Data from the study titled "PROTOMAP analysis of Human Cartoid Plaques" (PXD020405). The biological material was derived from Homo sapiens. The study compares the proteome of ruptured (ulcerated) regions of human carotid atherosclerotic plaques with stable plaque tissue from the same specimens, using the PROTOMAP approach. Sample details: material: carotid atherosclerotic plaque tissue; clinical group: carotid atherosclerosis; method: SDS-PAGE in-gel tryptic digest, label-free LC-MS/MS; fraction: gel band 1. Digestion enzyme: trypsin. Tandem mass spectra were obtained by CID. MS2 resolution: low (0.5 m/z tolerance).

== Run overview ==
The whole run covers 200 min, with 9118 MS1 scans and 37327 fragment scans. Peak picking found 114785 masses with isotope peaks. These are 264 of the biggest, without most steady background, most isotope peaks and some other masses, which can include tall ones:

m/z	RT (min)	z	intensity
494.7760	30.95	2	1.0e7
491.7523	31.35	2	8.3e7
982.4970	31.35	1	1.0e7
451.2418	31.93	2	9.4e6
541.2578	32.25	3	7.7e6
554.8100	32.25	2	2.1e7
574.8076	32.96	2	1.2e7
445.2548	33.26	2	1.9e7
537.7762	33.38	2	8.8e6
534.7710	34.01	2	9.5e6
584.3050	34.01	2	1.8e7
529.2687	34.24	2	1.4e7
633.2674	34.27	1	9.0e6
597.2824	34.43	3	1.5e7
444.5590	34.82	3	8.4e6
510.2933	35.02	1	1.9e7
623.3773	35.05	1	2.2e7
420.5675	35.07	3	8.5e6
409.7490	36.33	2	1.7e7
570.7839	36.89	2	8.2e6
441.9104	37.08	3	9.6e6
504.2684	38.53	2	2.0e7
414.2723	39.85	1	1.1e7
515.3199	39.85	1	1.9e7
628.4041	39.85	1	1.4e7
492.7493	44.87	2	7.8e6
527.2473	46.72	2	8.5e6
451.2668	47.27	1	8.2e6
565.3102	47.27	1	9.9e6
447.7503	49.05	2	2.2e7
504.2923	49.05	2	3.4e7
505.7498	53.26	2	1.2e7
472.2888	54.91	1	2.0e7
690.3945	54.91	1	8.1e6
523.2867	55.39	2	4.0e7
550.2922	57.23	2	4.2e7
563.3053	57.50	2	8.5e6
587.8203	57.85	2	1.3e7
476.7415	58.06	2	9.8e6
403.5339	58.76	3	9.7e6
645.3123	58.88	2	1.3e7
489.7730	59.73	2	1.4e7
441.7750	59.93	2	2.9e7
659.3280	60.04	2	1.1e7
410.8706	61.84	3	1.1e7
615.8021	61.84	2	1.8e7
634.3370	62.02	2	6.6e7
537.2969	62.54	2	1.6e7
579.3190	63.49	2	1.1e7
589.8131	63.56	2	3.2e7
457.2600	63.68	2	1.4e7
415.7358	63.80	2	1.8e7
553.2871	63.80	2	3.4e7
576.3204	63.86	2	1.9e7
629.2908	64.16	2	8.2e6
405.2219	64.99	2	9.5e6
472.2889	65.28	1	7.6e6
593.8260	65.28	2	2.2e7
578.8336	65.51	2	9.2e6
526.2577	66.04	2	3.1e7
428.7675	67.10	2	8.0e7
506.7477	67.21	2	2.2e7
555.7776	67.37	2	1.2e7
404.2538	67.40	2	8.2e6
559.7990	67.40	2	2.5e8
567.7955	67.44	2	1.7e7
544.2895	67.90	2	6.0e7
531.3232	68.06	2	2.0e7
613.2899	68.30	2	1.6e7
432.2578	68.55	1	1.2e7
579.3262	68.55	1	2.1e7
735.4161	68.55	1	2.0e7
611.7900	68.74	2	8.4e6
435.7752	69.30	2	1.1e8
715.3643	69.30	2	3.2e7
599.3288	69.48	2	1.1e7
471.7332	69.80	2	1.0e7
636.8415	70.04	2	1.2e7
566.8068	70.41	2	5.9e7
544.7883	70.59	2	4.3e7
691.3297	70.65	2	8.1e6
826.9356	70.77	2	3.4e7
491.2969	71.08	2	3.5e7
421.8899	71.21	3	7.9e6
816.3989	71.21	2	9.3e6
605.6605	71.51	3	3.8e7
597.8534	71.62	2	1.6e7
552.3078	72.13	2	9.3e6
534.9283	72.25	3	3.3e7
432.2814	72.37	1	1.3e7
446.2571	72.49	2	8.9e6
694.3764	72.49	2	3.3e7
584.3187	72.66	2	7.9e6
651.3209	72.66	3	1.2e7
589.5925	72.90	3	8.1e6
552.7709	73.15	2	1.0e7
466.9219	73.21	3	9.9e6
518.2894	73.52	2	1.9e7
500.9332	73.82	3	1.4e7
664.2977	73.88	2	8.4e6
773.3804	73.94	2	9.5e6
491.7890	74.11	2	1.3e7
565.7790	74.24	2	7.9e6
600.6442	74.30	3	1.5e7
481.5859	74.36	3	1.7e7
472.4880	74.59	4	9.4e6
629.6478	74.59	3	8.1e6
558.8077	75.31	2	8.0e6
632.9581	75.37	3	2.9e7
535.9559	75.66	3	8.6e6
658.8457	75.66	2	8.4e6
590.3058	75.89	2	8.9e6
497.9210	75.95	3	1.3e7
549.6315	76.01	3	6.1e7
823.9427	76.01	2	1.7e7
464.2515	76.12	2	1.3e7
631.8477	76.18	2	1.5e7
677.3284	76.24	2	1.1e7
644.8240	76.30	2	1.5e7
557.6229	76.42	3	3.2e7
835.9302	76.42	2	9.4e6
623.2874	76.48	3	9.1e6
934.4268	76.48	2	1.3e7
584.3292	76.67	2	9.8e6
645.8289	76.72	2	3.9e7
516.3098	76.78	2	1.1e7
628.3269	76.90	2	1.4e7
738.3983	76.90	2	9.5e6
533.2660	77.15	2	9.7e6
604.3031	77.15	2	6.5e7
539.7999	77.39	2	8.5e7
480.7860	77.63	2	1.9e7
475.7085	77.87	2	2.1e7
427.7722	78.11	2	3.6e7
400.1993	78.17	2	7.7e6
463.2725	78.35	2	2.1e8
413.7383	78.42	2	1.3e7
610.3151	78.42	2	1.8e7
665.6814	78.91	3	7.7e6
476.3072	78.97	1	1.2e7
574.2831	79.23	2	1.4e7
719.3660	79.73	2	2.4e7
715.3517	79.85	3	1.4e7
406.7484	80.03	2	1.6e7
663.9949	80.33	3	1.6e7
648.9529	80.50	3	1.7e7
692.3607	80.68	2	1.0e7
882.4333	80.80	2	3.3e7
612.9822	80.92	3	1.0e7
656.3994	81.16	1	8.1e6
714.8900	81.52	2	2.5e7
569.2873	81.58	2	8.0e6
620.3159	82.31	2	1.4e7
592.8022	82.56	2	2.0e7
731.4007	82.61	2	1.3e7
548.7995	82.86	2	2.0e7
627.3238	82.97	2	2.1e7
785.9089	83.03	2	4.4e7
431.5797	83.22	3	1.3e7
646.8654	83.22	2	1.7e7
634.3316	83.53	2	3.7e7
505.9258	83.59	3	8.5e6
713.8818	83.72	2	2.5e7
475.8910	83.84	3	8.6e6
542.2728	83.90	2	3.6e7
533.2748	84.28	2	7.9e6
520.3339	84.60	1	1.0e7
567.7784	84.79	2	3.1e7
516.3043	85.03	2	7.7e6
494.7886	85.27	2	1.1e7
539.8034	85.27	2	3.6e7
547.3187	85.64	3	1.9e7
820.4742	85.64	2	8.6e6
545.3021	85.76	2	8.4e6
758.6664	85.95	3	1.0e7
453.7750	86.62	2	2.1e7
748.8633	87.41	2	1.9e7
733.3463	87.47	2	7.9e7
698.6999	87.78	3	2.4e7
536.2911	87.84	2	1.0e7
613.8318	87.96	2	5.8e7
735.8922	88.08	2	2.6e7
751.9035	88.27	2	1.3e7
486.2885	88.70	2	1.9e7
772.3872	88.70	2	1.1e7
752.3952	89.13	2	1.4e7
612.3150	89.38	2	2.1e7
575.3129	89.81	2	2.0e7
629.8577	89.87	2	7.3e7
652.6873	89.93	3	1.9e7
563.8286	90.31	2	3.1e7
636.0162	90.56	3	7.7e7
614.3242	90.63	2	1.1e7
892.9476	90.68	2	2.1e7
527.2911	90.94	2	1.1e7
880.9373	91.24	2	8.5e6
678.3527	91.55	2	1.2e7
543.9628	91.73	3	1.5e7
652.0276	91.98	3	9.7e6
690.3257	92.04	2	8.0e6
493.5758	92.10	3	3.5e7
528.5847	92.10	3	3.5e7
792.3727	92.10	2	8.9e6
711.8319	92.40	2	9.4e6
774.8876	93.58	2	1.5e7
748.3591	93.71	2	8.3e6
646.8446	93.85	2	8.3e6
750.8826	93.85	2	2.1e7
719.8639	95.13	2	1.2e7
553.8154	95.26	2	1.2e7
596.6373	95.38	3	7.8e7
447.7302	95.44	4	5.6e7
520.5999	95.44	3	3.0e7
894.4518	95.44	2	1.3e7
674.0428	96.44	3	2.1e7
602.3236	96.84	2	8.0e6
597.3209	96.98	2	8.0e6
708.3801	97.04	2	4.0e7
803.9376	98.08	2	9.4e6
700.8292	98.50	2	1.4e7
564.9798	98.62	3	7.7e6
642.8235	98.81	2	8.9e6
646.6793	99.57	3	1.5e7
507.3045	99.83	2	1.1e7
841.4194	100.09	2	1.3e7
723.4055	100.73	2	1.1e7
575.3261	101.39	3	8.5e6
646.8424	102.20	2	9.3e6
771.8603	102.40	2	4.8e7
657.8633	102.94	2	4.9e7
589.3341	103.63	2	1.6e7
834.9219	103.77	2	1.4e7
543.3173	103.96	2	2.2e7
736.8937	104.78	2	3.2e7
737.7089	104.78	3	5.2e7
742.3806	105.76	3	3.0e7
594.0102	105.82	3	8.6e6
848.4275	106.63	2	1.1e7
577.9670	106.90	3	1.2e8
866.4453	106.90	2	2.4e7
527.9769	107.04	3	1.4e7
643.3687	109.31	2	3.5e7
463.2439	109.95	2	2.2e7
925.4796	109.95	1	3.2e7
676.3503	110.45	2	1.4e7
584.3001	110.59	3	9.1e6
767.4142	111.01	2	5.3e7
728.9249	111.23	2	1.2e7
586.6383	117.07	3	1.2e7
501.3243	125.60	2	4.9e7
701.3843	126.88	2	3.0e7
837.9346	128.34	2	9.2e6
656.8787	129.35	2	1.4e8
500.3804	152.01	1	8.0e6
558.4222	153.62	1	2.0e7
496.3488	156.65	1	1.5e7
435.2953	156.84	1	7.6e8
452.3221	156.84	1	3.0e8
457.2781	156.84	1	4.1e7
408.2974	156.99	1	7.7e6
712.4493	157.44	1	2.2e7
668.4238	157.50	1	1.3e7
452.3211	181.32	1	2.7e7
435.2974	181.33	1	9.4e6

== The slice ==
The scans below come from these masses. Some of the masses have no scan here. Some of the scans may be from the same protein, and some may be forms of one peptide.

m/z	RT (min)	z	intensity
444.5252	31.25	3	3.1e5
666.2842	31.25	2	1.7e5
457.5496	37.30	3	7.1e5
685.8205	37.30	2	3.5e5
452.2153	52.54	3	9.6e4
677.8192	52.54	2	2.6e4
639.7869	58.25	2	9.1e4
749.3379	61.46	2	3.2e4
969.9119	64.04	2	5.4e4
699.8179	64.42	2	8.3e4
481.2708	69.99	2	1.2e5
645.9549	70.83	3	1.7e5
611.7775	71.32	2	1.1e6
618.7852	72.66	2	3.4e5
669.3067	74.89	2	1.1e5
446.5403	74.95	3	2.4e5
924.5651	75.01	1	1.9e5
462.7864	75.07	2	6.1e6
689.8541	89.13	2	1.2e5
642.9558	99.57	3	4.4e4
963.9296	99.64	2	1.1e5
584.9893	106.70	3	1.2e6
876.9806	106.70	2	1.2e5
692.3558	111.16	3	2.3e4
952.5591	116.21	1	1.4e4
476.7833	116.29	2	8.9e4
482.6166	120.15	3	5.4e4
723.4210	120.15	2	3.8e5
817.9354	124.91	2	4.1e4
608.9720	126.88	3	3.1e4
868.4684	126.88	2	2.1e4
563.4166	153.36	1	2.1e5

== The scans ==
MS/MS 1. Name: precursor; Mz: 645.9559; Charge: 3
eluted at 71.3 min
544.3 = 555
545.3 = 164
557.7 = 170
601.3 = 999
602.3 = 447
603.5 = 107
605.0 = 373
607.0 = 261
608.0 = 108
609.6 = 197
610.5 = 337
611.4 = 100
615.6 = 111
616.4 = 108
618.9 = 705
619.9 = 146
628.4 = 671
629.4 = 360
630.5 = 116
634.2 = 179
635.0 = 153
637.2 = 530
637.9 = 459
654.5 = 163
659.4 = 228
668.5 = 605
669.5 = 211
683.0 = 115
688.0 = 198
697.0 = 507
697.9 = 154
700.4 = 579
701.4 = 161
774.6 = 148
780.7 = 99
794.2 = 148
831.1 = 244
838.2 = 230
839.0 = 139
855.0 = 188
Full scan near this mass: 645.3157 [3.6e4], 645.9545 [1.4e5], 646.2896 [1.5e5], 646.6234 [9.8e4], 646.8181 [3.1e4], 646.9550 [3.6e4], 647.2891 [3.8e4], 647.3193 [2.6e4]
Leading candidate: GGC[Carbamidomethyl]HTDALC[Propionamide]SYVGPGQSR
Reliability: 35%
Source protein: Stabilin-1 (STAB1, Q9NY15), if the peptide is right
Fragment assignments: y6 at 601.3, b11++ at 618.9, b6 at 628.4, b12++ at 668.5, y7 at 700.4, y5 at 544.3, b13++ at 697.0, y6 isotope at 602.3, b6 isotope at 629.4, b16++ at 838.2, y5 isotope at 545.3, y7 isotope at 701.4

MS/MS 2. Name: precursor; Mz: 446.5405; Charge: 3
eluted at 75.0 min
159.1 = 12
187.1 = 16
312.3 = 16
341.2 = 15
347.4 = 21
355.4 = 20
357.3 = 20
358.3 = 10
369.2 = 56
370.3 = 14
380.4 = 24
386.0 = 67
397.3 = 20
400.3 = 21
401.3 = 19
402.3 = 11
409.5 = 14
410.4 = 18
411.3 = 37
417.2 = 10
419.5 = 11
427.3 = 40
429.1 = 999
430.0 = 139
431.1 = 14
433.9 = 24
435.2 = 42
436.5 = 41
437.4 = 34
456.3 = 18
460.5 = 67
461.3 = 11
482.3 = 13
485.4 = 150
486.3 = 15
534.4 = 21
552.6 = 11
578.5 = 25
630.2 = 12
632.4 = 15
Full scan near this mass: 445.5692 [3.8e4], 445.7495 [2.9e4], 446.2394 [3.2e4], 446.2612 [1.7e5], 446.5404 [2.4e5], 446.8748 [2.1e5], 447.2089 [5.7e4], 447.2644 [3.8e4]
Leading candidate: [Gln->pyro-Glu]-QAWLYHEDHR
Reliability: 99%
Source protein: Stabilin-1 (STAB1, Q9NY15)
Fragment assignments: y6++ at 429.1, y7++ at 485.4, y8+++ at 386.0, b3 at 369.2, y3 at 427.3, y8++ at 578.5, y5++ at 347.4, b3 isotope at 370.3

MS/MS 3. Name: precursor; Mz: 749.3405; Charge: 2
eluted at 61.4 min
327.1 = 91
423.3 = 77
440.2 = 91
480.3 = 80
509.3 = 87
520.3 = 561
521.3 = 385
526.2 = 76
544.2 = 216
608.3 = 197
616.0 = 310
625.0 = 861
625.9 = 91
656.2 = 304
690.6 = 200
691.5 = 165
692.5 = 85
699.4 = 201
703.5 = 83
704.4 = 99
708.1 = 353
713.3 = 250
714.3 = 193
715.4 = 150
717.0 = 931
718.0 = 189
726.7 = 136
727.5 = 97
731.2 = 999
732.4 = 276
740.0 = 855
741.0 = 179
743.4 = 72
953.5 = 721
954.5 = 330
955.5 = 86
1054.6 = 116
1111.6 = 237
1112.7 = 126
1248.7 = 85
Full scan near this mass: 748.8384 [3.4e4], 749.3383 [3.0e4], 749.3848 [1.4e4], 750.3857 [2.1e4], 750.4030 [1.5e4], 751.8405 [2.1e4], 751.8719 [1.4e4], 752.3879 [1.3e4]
Leading candidate: TM[Oxidation]HGTPISFSC[Carbamidomethyl]SR picked at isotope +1
Reliability: 99%
Source protein: Stabilin-1 (STAB1, Q9NY15)
Fragment assignments: y11++ at 625.0, parent-H2O++ at 740.0, y8 at 953.5, y8 isotope at 954.5, y5 at 656.2, y10 at 1111.6, b5 at 544.2, y10 isotope at 1112.7, y9 at 1054.6, y4 at 509.3, y11 at 1248.7, b5-H2O at 526.2, y6 at 743.4

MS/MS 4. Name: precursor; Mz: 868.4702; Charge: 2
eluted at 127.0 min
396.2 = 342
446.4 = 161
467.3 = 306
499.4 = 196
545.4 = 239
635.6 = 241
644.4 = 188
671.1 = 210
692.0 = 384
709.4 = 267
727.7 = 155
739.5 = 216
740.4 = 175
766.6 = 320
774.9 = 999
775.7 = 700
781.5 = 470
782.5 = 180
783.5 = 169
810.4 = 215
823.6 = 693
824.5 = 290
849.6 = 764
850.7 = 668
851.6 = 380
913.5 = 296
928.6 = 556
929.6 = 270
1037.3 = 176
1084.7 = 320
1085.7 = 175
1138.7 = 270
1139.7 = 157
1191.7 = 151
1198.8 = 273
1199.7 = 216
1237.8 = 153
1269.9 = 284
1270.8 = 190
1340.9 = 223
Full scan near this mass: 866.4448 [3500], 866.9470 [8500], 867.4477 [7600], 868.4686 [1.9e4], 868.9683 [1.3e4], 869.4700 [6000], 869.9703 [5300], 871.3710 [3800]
Leading candidate: ANN[Ammonia-loss]IAANGVFHVVTGLR
Reliability: 65%
Alternative assignments: AN[Ammonia-loss]NIAANGVFHVVTGLR (10%)
Localization is not certain.
Source protein: Stabilin-1 (STAB1, Q9NY15), if the peptide is right
Fragment assignments, taking the likeliest candidate: y8 at 928.6, y7 at 781.5, b4 at 396.2, y10 at 1084.7, b5 at 467.3, y12 at 1269.9, y11 at 1198.8, y8 isotope at 929.6, b8 at 709.4, y12++ at 635.6, y5 at 545.4, y13 at 1340.9, y11 isotope at 1199.7, y13++ at 671.1, y12 isotope at 1270.8, y6 at 644.4, y7 isotope at 782.5, y10 isotope at 1085.7, y4 at 446.4, y14++ at 727.7, b12 at 1191.7

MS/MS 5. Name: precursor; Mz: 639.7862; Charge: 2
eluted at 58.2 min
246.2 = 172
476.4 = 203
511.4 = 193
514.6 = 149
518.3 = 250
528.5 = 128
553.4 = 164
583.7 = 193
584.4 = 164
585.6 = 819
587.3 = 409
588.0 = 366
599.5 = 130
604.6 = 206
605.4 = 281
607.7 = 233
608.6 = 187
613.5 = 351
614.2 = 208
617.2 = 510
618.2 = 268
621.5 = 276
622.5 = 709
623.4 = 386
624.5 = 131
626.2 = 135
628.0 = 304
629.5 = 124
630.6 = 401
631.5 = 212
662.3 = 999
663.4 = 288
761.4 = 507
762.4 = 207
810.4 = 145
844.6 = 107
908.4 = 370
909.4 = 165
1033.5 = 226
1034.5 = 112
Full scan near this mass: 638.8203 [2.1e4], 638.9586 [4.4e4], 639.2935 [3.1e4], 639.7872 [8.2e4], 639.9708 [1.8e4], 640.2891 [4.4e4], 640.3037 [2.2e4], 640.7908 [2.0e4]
Leading candidate: AGELM[Oxidation]VGEDDAR
Reliability: 99%
Source protein: Stabilin-1 (STAB1, Q9NY15)
Fragment assignments: y6 at 662.3, b6 at 617.2, y7 at 761.4, y5-H2O at 587.3, parent-H2O++ at 630.6, y8 at 908.4, y6 isotope at 663.4, y5 at 605.4, b6 isotope at 618.2, b5 at 518.3, b10 at 1033.5, y7 isotope at 762.4, y11++ at 604.6, y9++ at 511.4, y2 at 246.2, y8 isotope at 909.4, b10 isotope at 1034.5

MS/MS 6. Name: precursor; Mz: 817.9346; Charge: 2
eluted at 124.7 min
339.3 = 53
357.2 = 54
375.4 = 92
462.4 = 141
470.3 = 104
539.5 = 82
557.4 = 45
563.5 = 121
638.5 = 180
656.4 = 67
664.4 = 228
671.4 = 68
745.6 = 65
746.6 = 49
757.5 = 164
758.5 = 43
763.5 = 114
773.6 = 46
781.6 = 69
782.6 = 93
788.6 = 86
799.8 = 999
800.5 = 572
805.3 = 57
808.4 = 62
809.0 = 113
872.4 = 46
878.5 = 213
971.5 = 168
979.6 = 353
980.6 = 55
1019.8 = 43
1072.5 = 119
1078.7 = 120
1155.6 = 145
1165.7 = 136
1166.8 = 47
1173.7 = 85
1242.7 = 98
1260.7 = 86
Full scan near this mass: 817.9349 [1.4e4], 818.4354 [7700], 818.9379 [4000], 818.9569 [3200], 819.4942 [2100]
Leading candidate: [Formyl]-LSQLSVTDVTTSSLR
Reliability: 85%
Source protein: Tenascin-X (TNXB, P22105) (or a close relative)
Fragment assignments: y9 at 979.6, y6 at 664.4, y8 at 878.5, b6-H2O at 638.5, b9 at 971.5, b7 at 757.5, b11-H2O at 1155.6, y4 at 462.4, y11 at 1165.7, y5 at 563.5, y10 at 1078.7, b10 at 1072.5, y7 at 763.5, parent-H2O++ at 809.0, b4 at 470.3, b12-H2O at 1242.7, y3 at 375.4, b12 at 1260.7, b11 at 1173.7, b5-H2O at 539.5, b6 at 656.4, y7-H2O at 745.6, y9 isotope at 980.6, b3-H2O at 339.3, y11 isotope at 1166.8, b8 at 872.4, b5 at 557.4, b7 isotope at 758.5

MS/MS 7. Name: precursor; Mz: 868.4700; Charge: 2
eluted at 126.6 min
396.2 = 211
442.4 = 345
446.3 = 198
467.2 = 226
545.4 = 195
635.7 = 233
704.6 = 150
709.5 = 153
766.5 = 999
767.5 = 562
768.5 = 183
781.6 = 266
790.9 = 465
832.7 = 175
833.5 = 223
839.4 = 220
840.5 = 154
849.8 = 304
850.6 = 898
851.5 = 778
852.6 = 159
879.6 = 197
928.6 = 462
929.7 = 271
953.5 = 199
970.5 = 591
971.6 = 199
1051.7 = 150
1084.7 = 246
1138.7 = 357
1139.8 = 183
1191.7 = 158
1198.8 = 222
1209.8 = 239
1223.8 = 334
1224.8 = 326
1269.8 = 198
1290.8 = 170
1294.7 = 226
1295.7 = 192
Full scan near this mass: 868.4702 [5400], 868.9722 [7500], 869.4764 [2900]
Leading candidate: AN[Ammonia-loss]NIAANGVFHVVTGLR
Reliability: 35%
Alternative assignments: ANN[Ammonia-loss]IAANGVFHVVTGLR (35%)
Localization is not certain.
Source protein: Stabilin-1 (STAB1, Q9NY15), if the peptide is right
Fragment assignments, taking the likeliest candidate: y8 at 928.6, y8 isotope at 929.7, y7 at 781.6, y10 at 1084.7, y12++ at 635.7, b5 at 467.2, y11 at 1198.8, b4 at 396.2, y12 at 1269.8, y4 at 446.3, y5 at 545.4, b13 at 1290.8, b12 at 1191.7, b8 at 709.5

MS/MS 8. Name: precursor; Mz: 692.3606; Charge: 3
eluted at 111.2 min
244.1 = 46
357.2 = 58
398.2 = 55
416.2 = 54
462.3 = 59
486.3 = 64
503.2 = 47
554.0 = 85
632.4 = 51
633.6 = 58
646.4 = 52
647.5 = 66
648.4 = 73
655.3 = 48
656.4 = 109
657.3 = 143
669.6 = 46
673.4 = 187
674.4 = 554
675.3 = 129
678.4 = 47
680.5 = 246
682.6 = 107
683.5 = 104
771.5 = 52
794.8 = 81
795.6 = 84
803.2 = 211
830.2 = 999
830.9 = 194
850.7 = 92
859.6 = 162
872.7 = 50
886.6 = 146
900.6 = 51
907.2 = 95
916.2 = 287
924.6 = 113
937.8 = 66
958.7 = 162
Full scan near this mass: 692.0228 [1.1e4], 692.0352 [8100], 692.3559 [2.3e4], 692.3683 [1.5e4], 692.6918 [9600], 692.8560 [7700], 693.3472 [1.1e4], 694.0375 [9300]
Leading candidate: DQLIYN[Deamidated]LLKEEQTPQNK
Reliability: 25%
Alternative assignments: DQLIYNLLKEEQ[Deamidated]TPQNK (10%); DQLIYNLLKEEQTPQN[Deamidated]K (10%)
Localization is not certain.
Source protein: L-lactate dehydrogenase A chain (LDHA, P00338), if the peptide is right
Fragment assignments, taking the likeliest candidate: b13++ at 795.6, y4 at 486.3, b3 at 357.2

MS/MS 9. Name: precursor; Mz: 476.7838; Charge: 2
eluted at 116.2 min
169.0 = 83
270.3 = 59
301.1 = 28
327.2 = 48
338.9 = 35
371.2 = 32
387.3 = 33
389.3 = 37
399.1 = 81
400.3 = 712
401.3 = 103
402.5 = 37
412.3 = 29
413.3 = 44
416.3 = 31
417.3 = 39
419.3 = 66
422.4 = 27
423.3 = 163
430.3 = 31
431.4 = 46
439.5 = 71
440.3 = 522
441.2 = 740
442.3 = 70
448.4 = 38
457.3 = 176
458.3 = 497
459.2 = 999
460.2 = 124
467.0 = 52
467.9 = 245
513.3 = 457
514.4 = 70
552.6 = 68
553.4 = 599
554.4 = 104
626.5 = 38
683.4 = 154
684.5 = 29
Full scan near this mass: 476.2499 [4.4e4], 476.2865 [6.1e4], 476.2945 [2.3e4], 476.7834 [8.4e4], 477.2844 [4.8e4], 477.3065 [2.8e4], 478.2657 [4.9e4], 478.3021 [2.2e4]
Leading candidate: [Formyl]-LQGLIPGAR
Reliability: 90%
Source protein: Tenascin-X (TNXB, P22105)
Fragment assignments: y4 at 400.3, b5 at 553.4, b4 at 440.3, y5 at 513.3, parent-H2O++ at 467.9, b4-NH3 at 423.3, y7 at 683.4, b5 isotope at 554.4, y4 isotope at 401.3, y5 isotope at 514.4, b2 at 270.3, b3 at 327.2, y6 at 626.5, a4 at 412.3, y7 isotope at 684.5, b4-H2O at 422.4

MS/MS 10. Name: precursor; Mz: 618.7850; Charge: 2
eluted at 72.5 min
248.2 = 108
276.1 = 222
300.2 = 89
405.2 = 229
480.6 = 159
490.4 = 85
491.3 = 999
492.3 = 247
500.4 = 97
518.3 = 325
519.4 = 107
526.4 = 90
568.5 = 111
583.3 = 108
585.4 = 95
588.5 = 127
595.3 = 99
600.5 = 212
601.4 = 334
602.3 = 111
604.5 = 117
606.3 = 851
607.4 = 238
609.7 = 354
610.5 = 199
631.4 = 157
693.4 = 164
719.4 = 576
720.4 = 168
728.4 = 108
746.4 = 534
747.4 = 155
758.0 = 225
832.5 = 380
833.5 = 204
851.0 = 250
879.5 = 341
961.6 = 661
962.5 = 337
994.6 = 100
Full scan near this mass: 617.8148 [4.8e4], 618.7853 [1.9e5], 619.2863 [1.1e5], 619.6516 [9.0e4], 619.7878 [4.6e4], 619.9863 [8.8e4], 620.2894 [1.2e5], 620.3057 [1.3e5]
Leading candidate: TC[Propionamide]ELLDPC[Carbamidomethyl]SK
Reliability: 90%
Source protein: Stabilin-1 (STAB1, Q9NY15)
Fragment assignments: y4 at 491.3, y5 at 606.3, y8 at 961.6, y6 at 719.4, b6 at 746.4, y7 at 832.5, parent-H2O++ at 609.7, y8 isotope at 962.5, b4 at 518.3, y4 isotope at 492.3, y5 isotope at 607.4, b3 at 405.2, b2 at 276.1, y7 isotope at 833.5, y6 isotope at 720.4, b5 at 631.4, b6 isotope at 747.4, y9++ at 568.5, b6-H2O at 728.4, a2 at 248.2, b4 isotope at 519.4, b4-H2O at 500.4, a4 at 490.4

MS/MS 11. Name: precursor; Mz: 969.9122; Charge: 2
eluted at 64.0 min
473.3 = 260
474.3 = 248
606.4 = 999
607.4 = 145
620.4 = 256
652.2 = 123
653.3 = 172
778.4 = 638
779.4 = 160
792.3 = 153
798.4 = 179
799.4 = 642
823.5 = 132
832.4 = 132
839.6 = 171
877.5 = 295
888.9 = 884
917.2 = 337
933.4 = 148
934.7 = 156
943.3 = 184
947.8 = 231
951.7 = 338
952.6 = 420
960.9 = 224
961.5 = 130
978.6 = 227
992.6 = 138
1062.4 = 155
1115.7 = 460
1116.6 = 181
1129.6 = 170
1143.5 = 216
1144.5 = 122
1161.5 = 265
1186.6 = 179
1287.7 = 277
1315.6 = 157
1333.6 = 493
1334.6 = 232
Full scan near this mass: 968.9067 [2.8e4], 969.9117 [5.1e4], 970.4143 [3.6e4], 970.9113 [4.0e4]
Leading candidate: TC[Propionamide]TC[Carbamidomethyl]DTAHTVGDGLTC[Carbamidomethyl]R
Reliability: 75%
Source protein: Stabilin-1 (STAB1, Q9NY15), if the peptide is right
Fragment assignments: y5 at 606.4, y7 at 778.4, b12 at 1333.6, y10 at 1115.7, y8 at 877.5, y12 at 1287.7, b10 at 1161.5, b12 isotope at 1334.6, y9 at 978.6, parent-H2O++ at 960.9, b10-H2O at 1143.5, y10 isotope at 1116.6, y11 at 1186.6, y7 isotope at 779.4, b12-H2O at 1315.6, b9 at 1062.4, a8 at 933.4, y5 isotope at 607.4, y15++ at 832.4, b5 at 652.2, b10-H2O isotope at 1144.5

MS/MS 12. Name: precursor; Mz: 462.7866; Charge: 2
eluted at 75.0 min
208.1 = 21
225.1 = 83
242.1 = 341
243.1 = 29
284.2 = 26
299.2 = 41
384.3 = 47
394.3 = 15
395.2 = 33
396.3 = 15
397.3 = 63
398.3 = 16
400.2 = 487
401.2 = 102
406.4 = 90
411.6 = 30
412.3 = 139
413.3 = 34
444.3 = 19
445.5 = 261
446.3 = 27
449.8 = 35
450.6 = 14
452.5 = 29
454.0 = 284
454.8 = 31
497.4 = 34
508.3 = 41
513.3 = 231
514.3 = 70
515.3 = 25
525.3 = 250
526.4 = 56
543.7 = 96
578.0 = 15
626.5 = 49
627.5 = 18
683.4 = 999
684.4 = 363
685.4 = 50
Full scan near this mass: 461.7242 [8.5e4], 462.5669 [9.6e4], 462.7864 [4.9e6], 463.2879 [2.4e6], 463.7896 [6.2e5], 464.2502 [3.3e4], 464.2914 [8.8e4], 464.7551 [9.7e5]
Against scan 9, the neutral mass is about 27.99 Da lighter. Shared peaks include scan 9's y4, y5, y6 and y7. Shifted by that mass: that scan's b2 to 242.1, b3 to 299.2, b4 to 412.3, b5 to 525.3.
Leading candidate: LQGLIPGAR
Reliability: 99%
Source protein: Tenascin-X (TNXB, P22105)
Fragment assignments: y7 at 683.4, y4 at 400.2, y7 isotope at 684.4, b2 at 242.1, parent-H2O++ at 454.0, b5 at 525.3, y5 at 513.3, b4 at 412.3, y4 isotope at 401.2, y8++ at 406.4, b2-NH3 at 225.1, y5 isotope at 514.3, b5 isotope at 526.4, y6 at 626.5, a4 at 384.3, b3 at 299.2, b5-NH3 at 508.3, a5 at 497.4, b4 isotope at 413.3, b4-NH3 at 395.2, y6 isotope at 627.5, b4-H2O at 394.3

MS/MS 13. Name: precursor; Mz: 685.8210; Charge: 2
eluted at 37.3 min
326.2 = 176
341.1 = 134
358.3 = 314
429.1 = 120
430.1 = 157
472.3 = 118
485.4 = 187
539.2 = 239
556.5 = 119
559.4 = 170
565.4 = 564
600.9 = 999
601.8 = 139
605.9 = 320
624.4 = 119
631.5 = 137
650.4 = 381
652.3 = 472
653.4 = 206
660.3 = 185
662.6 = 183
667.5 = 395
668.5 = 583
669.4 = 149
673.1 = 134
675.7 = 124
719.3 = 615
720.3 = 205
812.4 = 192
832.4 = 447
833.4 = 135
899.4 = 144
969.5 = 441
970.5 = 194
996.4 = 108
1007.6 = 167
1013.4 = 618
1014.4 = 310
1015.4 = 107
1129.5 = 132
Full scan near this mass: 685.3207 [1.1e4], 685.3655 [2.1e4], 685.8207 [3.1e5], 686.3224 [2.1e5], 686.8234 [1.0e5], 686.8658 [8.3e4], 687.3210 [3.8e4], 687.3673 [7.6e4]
Leading candidate: GIAC[Carbamidomethyl]HIC[Carbamidomethyl]SNPNK
Reliability: 99%
Source protein: Stabilin-1 (STAB1, Q9NY15)
Fragment assignments: y10++ at 600.9, b9 at 1013.4, y6 at 719.3, y9++ at 565.4, b6 at 652.3, y7 at 832.4, y8 at 969.5, y3 at 358.3, b9 isotope at 1014.4, b5 at 539.2, b6 isotope at 653.4, y6 isotope at 720.3, y8 isotope at 970.5, b7 at 812.4, y8++ at 485.4, y5 at 559.4, b8 at 899.4, y7 isotope at 833.4, y3-NH3 at 341.1, y9 at 1129.5, y4 at 472.3, b9-NH3 at 996.4

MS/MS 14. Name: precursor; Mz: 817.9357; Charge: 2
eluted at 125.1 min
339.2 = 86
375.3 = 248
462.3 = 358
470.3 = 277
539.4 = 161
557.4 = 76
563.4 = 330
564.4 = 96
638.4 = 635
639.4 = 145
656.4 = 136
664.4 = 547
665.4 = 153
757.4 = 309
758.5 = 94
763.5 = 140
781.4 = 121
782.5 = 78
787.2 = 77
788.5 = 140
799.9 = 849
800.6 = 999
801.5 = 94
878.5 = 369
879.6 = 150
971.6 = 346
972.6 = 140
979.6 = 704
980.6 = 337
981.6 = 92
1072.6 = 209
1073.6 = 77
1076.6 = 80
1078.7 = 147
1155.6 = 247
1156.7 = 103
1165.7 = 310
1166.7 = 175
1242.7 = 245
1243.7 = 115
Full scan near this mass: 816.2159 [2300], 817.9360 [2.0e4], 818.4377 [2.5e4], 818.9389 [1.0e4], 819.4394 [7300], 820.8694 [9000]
Same precursor as scan 6 and at about the same time. The peaks in common include that scan's y4, y5, y6, y7, y8, y9, y10 and y11.
Leading candidate: [Formyl]-LSQLSVTDVTTSSLR
Reliability: 85%
Source protein: Tenascin-X (TNXB, P22105) (or a close relative)
Fragment assignments: y9 at 979.6, b6-H2O at 638.4, y6 at 664.4, y8 at 878.5, y4 at 462.3, b9 at 971.6, y9 isotope at 980.6, y5 at 563.4, y11 at 1165.7, b7 at 757.4, b4 at 470.3, y3 at 375.3, b11-H2O at 1155.6, b12-H2O at 1242.7, b10 at 1072.6, y11 isotope at 1166.7, b5-H2O at 539.4, y6 isotope at 665.4, y8 isotope at 879.6, y10 at 1078.7, b9 isotope at 972.6, y7 at 763.5, b6 at 656.4, y5 isotope at 564.4, b7 isotope at 758.5, b3-H2O at 339.2, b10 isotope at 1073.6, b5 at 557.4

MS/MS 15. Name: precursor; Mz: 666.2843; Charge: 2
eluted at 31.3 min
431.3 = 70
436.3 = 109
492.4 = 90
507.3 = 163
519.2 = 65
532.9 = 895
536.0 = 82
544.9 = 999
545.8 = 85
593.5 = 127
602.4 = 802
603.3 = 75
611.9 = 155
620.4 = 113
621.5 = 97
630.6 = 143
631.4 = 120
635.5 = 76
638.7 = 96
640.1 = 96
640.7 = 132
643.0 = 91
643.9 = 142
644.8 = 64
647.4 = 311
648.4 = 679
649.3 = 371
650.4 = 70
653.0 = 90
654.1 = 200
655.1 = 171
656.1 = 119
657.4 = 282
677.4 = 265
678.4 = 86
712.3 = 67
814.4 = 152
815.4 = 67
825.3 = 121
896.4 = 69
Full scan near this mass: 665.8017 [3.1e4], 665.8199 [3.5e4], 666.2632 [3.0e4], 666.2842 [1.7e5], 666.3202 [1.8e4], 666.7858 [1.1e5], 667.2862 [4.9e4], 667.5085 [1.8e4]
Leading candidate: AGN[Deamidated]GGC[Carbamidomethyl]HGLATC[Carbamidomethyl]R
Reliability: 95%
Source protein: Stabilin-1 (STAB1, Q9NY15)
Fragment assignments: y10++ at 544.9, y11++ at 602.4, parent-H2O++ at 657.4, y6 at 677.4, y4 at 507.3, y7 at 814.4, b9 at 825.3, y5 at 620.4, y3 at 436.3, y6 isotope at 678.4, b10 at 896.4, b8 at 712.3, y7 isotope at 815.4

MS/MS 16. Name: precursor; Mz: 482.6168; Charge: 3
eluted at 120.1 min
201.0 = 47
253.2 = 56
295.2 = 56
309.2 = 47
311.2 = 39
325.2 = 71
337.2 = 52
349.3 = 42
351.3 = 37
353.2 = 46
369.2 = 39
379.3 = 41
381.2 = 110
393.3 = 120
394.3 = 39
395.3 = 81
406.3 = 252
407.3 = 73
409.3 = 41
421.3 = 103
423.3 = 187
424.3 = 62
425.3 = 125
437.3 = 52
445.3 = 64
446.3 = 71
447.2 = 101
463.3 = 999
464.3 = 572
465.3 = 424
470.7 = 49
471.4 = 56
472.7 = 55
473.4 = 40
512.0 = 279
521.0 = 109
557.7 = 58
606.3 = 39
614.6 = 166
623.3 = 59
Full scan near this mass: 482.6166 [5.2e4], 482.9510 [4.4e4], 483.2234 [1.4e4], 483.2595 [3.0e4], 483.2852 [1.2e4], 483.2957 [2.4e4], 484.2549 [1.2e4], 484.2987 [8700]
Leading candidate: SLIGLSGVLTVGSSR
Reliability: 90%
Source protein: Stabilin-1 (STAB1, Q9NY15)
Fragment assignments: b11-H2O++ at 512.0, y4 at 406.3, y13-H2O++ at 614.6, b11++ at 521.0, y4 isotope at 407.3, y13++ at 623.3, b2 at 201.0, b4-H2O at 353.2, y3 at 349.3, y6 at 606.3

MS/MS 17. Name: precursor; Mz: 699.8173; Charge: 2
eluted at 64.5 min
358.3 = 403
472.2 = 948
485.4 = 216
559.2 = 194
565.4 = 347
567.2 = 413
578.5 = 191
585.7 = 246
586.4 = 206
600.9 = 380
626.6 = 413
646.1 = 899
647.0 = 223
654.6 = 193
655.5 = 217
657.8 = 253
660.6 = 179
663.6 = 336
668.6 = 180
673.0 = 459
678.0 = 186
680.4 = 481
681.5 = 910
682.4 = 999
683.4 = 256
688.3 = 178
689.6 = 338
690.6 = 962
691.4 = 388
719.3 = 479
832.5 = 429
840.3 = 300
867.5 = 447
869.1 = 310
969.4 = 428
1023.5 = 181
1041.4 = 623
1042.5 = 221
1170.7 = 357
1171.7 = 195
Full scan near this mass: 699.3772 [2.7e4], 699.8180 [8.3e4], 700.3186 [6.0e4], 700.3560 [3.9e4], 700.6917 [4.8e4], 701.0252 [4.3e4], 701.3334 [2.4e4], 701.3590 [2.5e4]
Relative to scan 13, this peptide measures about 27.99 Da heavier. Shared peaks include that scan's y4, y5, y6, y7, y8, y8++, y9++ and y10++. Moved by the same mass: that scan's b5 to 567.2, b6 to 680.4, b7 to 840.3, b9 to 1041.4.
Leading candidate: [Formyl]-GIAC[Carbamidomethyl]HIC[Carbamidomethyl]SNPNK
Reliability: 85%
Source protein: Stabilin-1 (STAB1, Q9NY15)
Fragment assignments: parent-H2O++ at 690.6, y4 at 472.2, b9 at 1041.4, b6 at 680.4, y6 at 719.3, y7 at 832.5, y8 at 969.4, b5 at 567.2, y3 at 358.3, y10++ at 600.9, y9++ at 565.4, b7 at 840.3, y11++ at 657.8, b9 isotope at 1042.5, y8++ at 485.4, y5 at 559.2, b9-H2O at 1023.5

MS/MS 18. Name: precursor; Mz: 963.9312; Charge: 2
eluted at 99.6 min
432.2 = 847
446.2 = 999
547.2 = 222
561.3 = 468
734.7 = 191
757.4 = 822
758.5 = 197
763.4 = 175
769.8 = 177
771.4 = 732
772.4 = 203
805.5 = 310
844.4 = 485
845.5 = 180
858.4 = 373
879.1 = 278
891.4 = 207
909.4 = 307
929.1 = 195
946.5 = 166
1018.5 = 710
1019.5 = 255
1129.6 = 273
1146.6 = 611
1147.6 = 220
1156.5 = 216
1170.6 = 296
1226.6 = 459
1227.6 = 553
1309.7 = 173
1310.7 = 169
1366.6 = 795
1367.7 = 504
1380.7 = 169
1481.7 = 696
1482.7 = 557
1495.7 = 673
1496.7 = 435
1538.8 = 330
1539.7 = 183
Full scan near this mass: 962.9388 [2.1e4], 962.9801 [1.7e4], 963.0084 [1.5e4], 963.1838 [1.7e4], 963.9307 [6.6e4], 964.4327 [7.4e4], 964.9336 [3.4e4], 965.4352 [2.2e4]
Leading candidate: LGFAGDGYQC[Propionamide]SPIDPC[Carbamidomethyl]R
Reliability: 90%
Source protein: Stabilin-1 (STAB1, Q9NY15)
Fragment assignments: b5 at 446.2, y3 at 432.2, y6 at 757.4, y11 at 1366.6, y8 at 1018.5, y12 at 1481.7, b14 at 1495.7, y9 at 1146.6, y12 isotope at 1482.7, y11 isotope at 1367.7, y7 at 844.4, b6 at 561.3, b14 isotope at 1496.7, y13 at 1538.8, y14++ at 805.5, b9 at 909.4, b11 at 1170.6, y15++ at 879.1, y9-NH3 at 1129.6, y8 isotope at 1019.5, y4 at 547.2, y9 isotope at 1147.6, b9-H2O at 891.4, y6 isotope at 758.5, y13 isotope at 1539.7, y7 isotope at 845.5, y13++ at 769.8, b8-H2O at 763.4, y10 at 1309.7, b13 at 1380.7, y10 isotope at 1310.7

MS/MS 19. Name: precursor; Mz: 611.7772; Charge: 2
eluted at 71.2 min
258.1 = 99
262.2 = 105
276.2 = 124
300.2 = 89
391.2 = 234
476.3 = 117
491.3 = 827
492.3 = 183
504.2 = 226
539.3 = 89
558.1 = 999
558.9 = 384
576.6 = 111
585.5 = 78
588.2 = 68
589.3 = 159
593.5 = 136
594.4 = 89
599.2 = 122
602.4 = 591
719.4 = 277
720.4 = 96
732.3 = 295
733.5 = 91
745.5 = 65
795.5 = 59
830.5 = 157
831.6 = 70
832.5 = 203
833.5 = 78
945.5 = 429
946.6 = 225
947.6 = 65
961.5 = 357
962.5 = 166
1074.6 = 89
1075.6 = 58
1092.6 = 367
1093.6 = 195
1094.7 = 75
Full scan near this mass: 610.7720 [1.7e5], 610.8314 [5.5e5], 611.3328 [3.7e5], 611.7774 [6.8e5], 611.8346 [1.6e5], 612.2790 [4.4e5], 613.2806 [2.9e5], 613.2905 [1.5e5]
Compared with scan 10, the neutral mass is about 14.02 Da lighter. The peaks in common include scan 10's y4, y6, y7 and y8. Moved by the same mass: that scan's b2 to 262.2, b3 to 391.2, b4 to 504.2, b6 to 732.3.
Leading candidate: TC[Carbamidomethyl]ELLDPC[Carbamidomethyl]SK
Reliability: 90%
Source protein: Stabilin-1 (STAB1, Q9NY15)
Fragment assignments: y4 at 491.3, parent-H2O++ at 602.4, y8 at 961.5, b6 at 732.3, y6 at 719.4, b3 at 391.2, b4 at 504.2, y7 at 832.5, y4 isotope at 492.3, y8 isotope at 962.5, y5-NH3 or a5 at 589.3, a4 at 476.3, b2 at 262.2, y6 isotope at 720.4, b6 isotope at 733.5, y7 isotope at 833.5, y5-H2O at 588.2

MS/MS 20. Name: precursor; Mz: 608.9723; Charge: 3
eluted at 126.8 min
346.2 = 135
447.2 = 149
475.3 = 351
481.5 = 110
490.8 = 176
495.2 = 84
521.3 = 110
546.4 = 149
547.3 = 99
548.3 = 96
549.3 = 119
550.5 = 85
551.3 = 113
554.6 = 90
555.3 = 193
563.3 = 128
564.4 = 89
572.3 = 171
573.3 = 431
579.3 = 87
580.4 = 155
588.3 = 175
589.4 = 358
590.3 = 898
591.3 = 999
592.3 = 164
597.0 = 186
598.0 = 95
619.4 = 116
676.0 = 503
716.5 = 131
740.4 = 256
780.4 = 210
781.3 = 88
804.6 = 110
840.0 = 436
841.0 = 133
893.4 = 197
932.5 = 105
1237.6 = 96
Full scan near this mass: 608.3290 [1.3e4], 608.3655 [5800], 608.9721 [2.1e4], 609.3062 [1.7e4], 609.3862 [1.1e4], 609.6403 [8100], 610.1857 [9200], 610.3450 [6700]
Leading candidate: [Formyl]-HATALEELSEQLEQAK
Reliability: 80%
Source protein: Myosin-10 (MYH10, P35580), if the peptide is right
Fragment assignments: b12++ at 676.0, b15++ at 840.0, y4 at 475.3, b13++ at 740.4, b7 at 780.4, b8 at 893.4, b10++ at 555.3, b9++ at 490.8, y5 at 588.3, b8++ at 447.2, b10-H2O++ at 546.4, y3 at 346.2, y6 at 716.5, b11++ at 619.4, b14++ at 804.6, y8 at 932.5, b11 at 1237.6, b7 isotope at 781.3

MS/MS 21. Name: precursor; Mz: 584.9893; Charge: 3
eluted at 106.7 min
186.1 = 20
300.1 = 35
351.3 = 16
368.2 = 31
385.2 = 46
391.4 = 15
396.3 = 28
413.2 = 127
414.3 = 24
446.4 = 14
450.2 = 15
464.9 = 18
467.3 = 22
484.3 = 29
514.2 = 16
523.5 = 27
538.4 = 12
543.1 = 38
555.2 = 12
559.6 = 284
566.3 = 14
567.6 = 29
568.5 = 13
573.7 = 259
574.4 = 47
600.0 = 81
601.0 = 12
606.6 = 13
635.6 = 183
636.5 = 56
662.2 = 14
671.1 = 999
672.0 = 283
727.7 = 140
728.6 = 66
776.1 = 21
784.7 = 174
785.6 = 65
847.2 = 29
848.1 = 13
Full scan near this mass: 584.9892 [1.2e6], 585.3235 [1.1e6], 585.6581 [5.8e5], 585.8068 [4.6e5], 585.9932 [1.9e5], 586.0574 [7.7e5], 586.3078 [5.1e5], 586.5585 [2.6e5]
Leading candidate: ANNIAANGVFHVVTGLR
Reliability: 99%
Source protein: Stabilin-1 (STAB1, Q9NY15)
Fragment assignments: y13++ at 671.1, y12++ at 635.6, y15++ at 784.7, y14++ at 727.7, b4 or b9++ at 413.2, y11++ at 600.0, a4 at 385.2, y10++ at 543.1, b3 at 300.1, b5 at 484.3, b4-NH3 at 396.3, y15+++ at 523.5, b5-NH3 at 467.3

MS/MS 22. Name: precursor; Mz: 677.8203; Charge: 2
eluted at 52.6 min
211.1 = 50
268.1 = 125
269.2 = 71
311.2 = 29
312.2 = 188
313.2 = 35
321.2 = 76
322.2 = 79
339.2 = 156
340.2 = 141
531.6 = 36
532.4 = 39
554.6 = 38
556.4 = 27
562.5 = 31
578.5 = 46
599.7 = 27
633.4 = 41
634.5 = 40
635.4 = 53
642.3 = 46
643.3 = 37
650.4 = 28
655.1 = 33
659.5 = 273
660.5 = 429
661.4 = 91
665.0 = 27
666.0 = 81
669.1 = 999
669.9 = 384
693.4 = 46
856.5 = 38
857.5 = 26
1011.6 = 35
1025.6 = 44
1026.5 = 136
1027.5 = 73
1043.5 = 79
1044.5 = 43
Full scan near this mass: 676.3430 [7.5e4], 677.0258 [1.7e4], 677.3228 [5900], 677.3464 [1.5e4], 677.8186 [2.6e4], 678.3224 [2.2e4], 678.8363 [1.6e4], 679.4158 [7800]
Leading candidate: QAWLYHEDHR
Reliability: 99%
Source protein: Stabilin-1 (STAB1, Q9NY15)
Fragment assignments: parent-H2O++ at 669.1, y2 at 312.2, b8-NH3 at 1026.5, b8 at 1043.5, b8-NH3 isotope at 1027.5, y5 at 693.4, y8++ at 578.5, b8-H2O at 1025.6, b8 isotope at 1044.5, y6 at 856.5, y4 at 556.4, y6 isotope at 857.5

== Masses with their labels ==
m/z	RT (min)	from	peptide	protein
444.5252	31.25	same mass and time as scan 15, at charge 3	AGN[Deamidated]GGC[Carbamidomethyl]HGLATC[Carbamidomethyl]R	STAB1
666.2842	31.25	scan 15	AGN[Deamidated]GGC[Carbamidomethyl]HGLATC[Carbamidomethyl]R	STAB1
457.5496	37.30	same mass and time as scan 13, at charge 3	GIAC[Carbamidomethyl]HIC[Carbamidomethyl]SNPNK	STAB1
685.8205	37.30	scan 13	GIAC[Carbamidomethyl]HIC[Carbamidomethyl]SNPNK	STAB1
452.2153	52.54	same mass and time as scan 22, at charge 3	QAWLYHEDHR	STAB1
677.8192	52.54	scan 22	QAWLYHEDHR	STAB1
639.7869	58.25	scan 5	AGELM[Oxidation]VGEDDAR	STAB1
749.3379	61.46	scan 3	TM[Oxidation]HGTPISFSC[Carbamidomethyl]SR picked at isotope +1	STAB1
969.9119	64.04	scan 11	TC[Propionamide]TC[Carbamidomethyl]DTAHTVGDGLTC[Carbamidomethyl]R (uncertain)	STAB1, if the peptide is right
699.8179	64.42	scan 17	[Formyl]-GIAC[Carbamidomethyl]HIC[Carbamidomethyl]SNPNK	STAB1
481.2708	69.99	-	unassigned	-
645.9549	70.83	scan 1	GGC[Carbamidomethyl]HTDALC[Propionamide]SYVGPGQSR (only a guess)	STAB1, if the peptide is right
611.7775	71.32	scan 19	TC[Carbamidomethyl]ELLDPC[Carbamidomethyl]SK	STAB1
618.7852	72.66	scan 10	TC[Propionamide]ELLDPC[Carbamidomethyl]SK	STAB1
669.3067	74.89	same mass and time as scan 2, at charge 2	[Gln->pyro-Glu]-QAWLYHEDHR	STAB1
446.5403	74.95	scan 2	[Gln->pyro-Glu]-QAWLYHEDHR	STAB1
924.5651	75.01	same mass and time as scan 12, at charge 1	LQGLIPGAR	TNXB
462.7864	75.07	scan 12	LQGLIPGAR	TNXB
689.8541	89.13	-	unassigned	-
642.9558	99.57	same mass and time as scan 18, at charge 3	LGFAGDGYQC[Propionamide]SPIDPC[Carbamidomethyl]R	STAB1
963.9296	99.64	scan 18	LGFAGDGYQC[Propionamide]SPIDPC[Carbamidomethyl]R	STAB1
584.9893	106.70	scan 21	ANNIAANGVFHVVTGLR	STAB1
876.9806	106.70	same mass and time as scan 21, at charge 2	ANNIAANGVFHVVTGLR	STAB1
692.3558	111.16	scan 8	DQLIYN[Deamidated]LLKEEQTPQNK (only a guess)	LDHA, if the peptide is right
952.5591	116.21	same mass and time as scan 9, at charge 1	[Formyl]-LQGLIPGAR	TNXB
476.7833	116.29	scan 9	[Formyl]-LQGLIPGAR	TNXB
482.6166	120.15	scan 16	SLIGLSGVLTVGSSR	STAB1
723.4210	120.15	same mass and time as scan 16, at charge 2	SLIGLSGVLTVGSSR	STAB1
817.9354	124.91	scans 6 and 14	[Formyl]-LSQLSVTDVTTSSLR	TNXB (or a close relative)
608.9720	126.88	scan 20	[Formyl]-HATALEELSEQLEQAK (uncertain)	MYH10, if the peptide is right
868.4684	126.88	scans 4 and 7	ANN[Ammonia-loss]IAANGVFHVVTGLR (uncertain)	STAB1, if the peptide is right
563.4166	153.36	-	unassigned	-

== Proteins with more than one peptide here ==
- Scans 2, 3, 5, 10, 13, 15, 16, 17, 18, 19, 21 and 22: 9 peptides of Stabilin-1 (STAB1, Q9NY15). These scans cover residues 478-494, 764-775, 936-965, 1245-1259, 1537-1546, 1779-1788, 1818-1830 and 1833-1844 of its 2570 residues. Scans 1, 4, 7 and 11 may belong here too.
- Scans 6, 9, 12 and 14: 2 peptides of Tenascin-X (TNXB, P22105). These scans cover residues 3658-3672 and 3812-3820 of its 4244 residues. 1 of the peptides could also come from a close relative.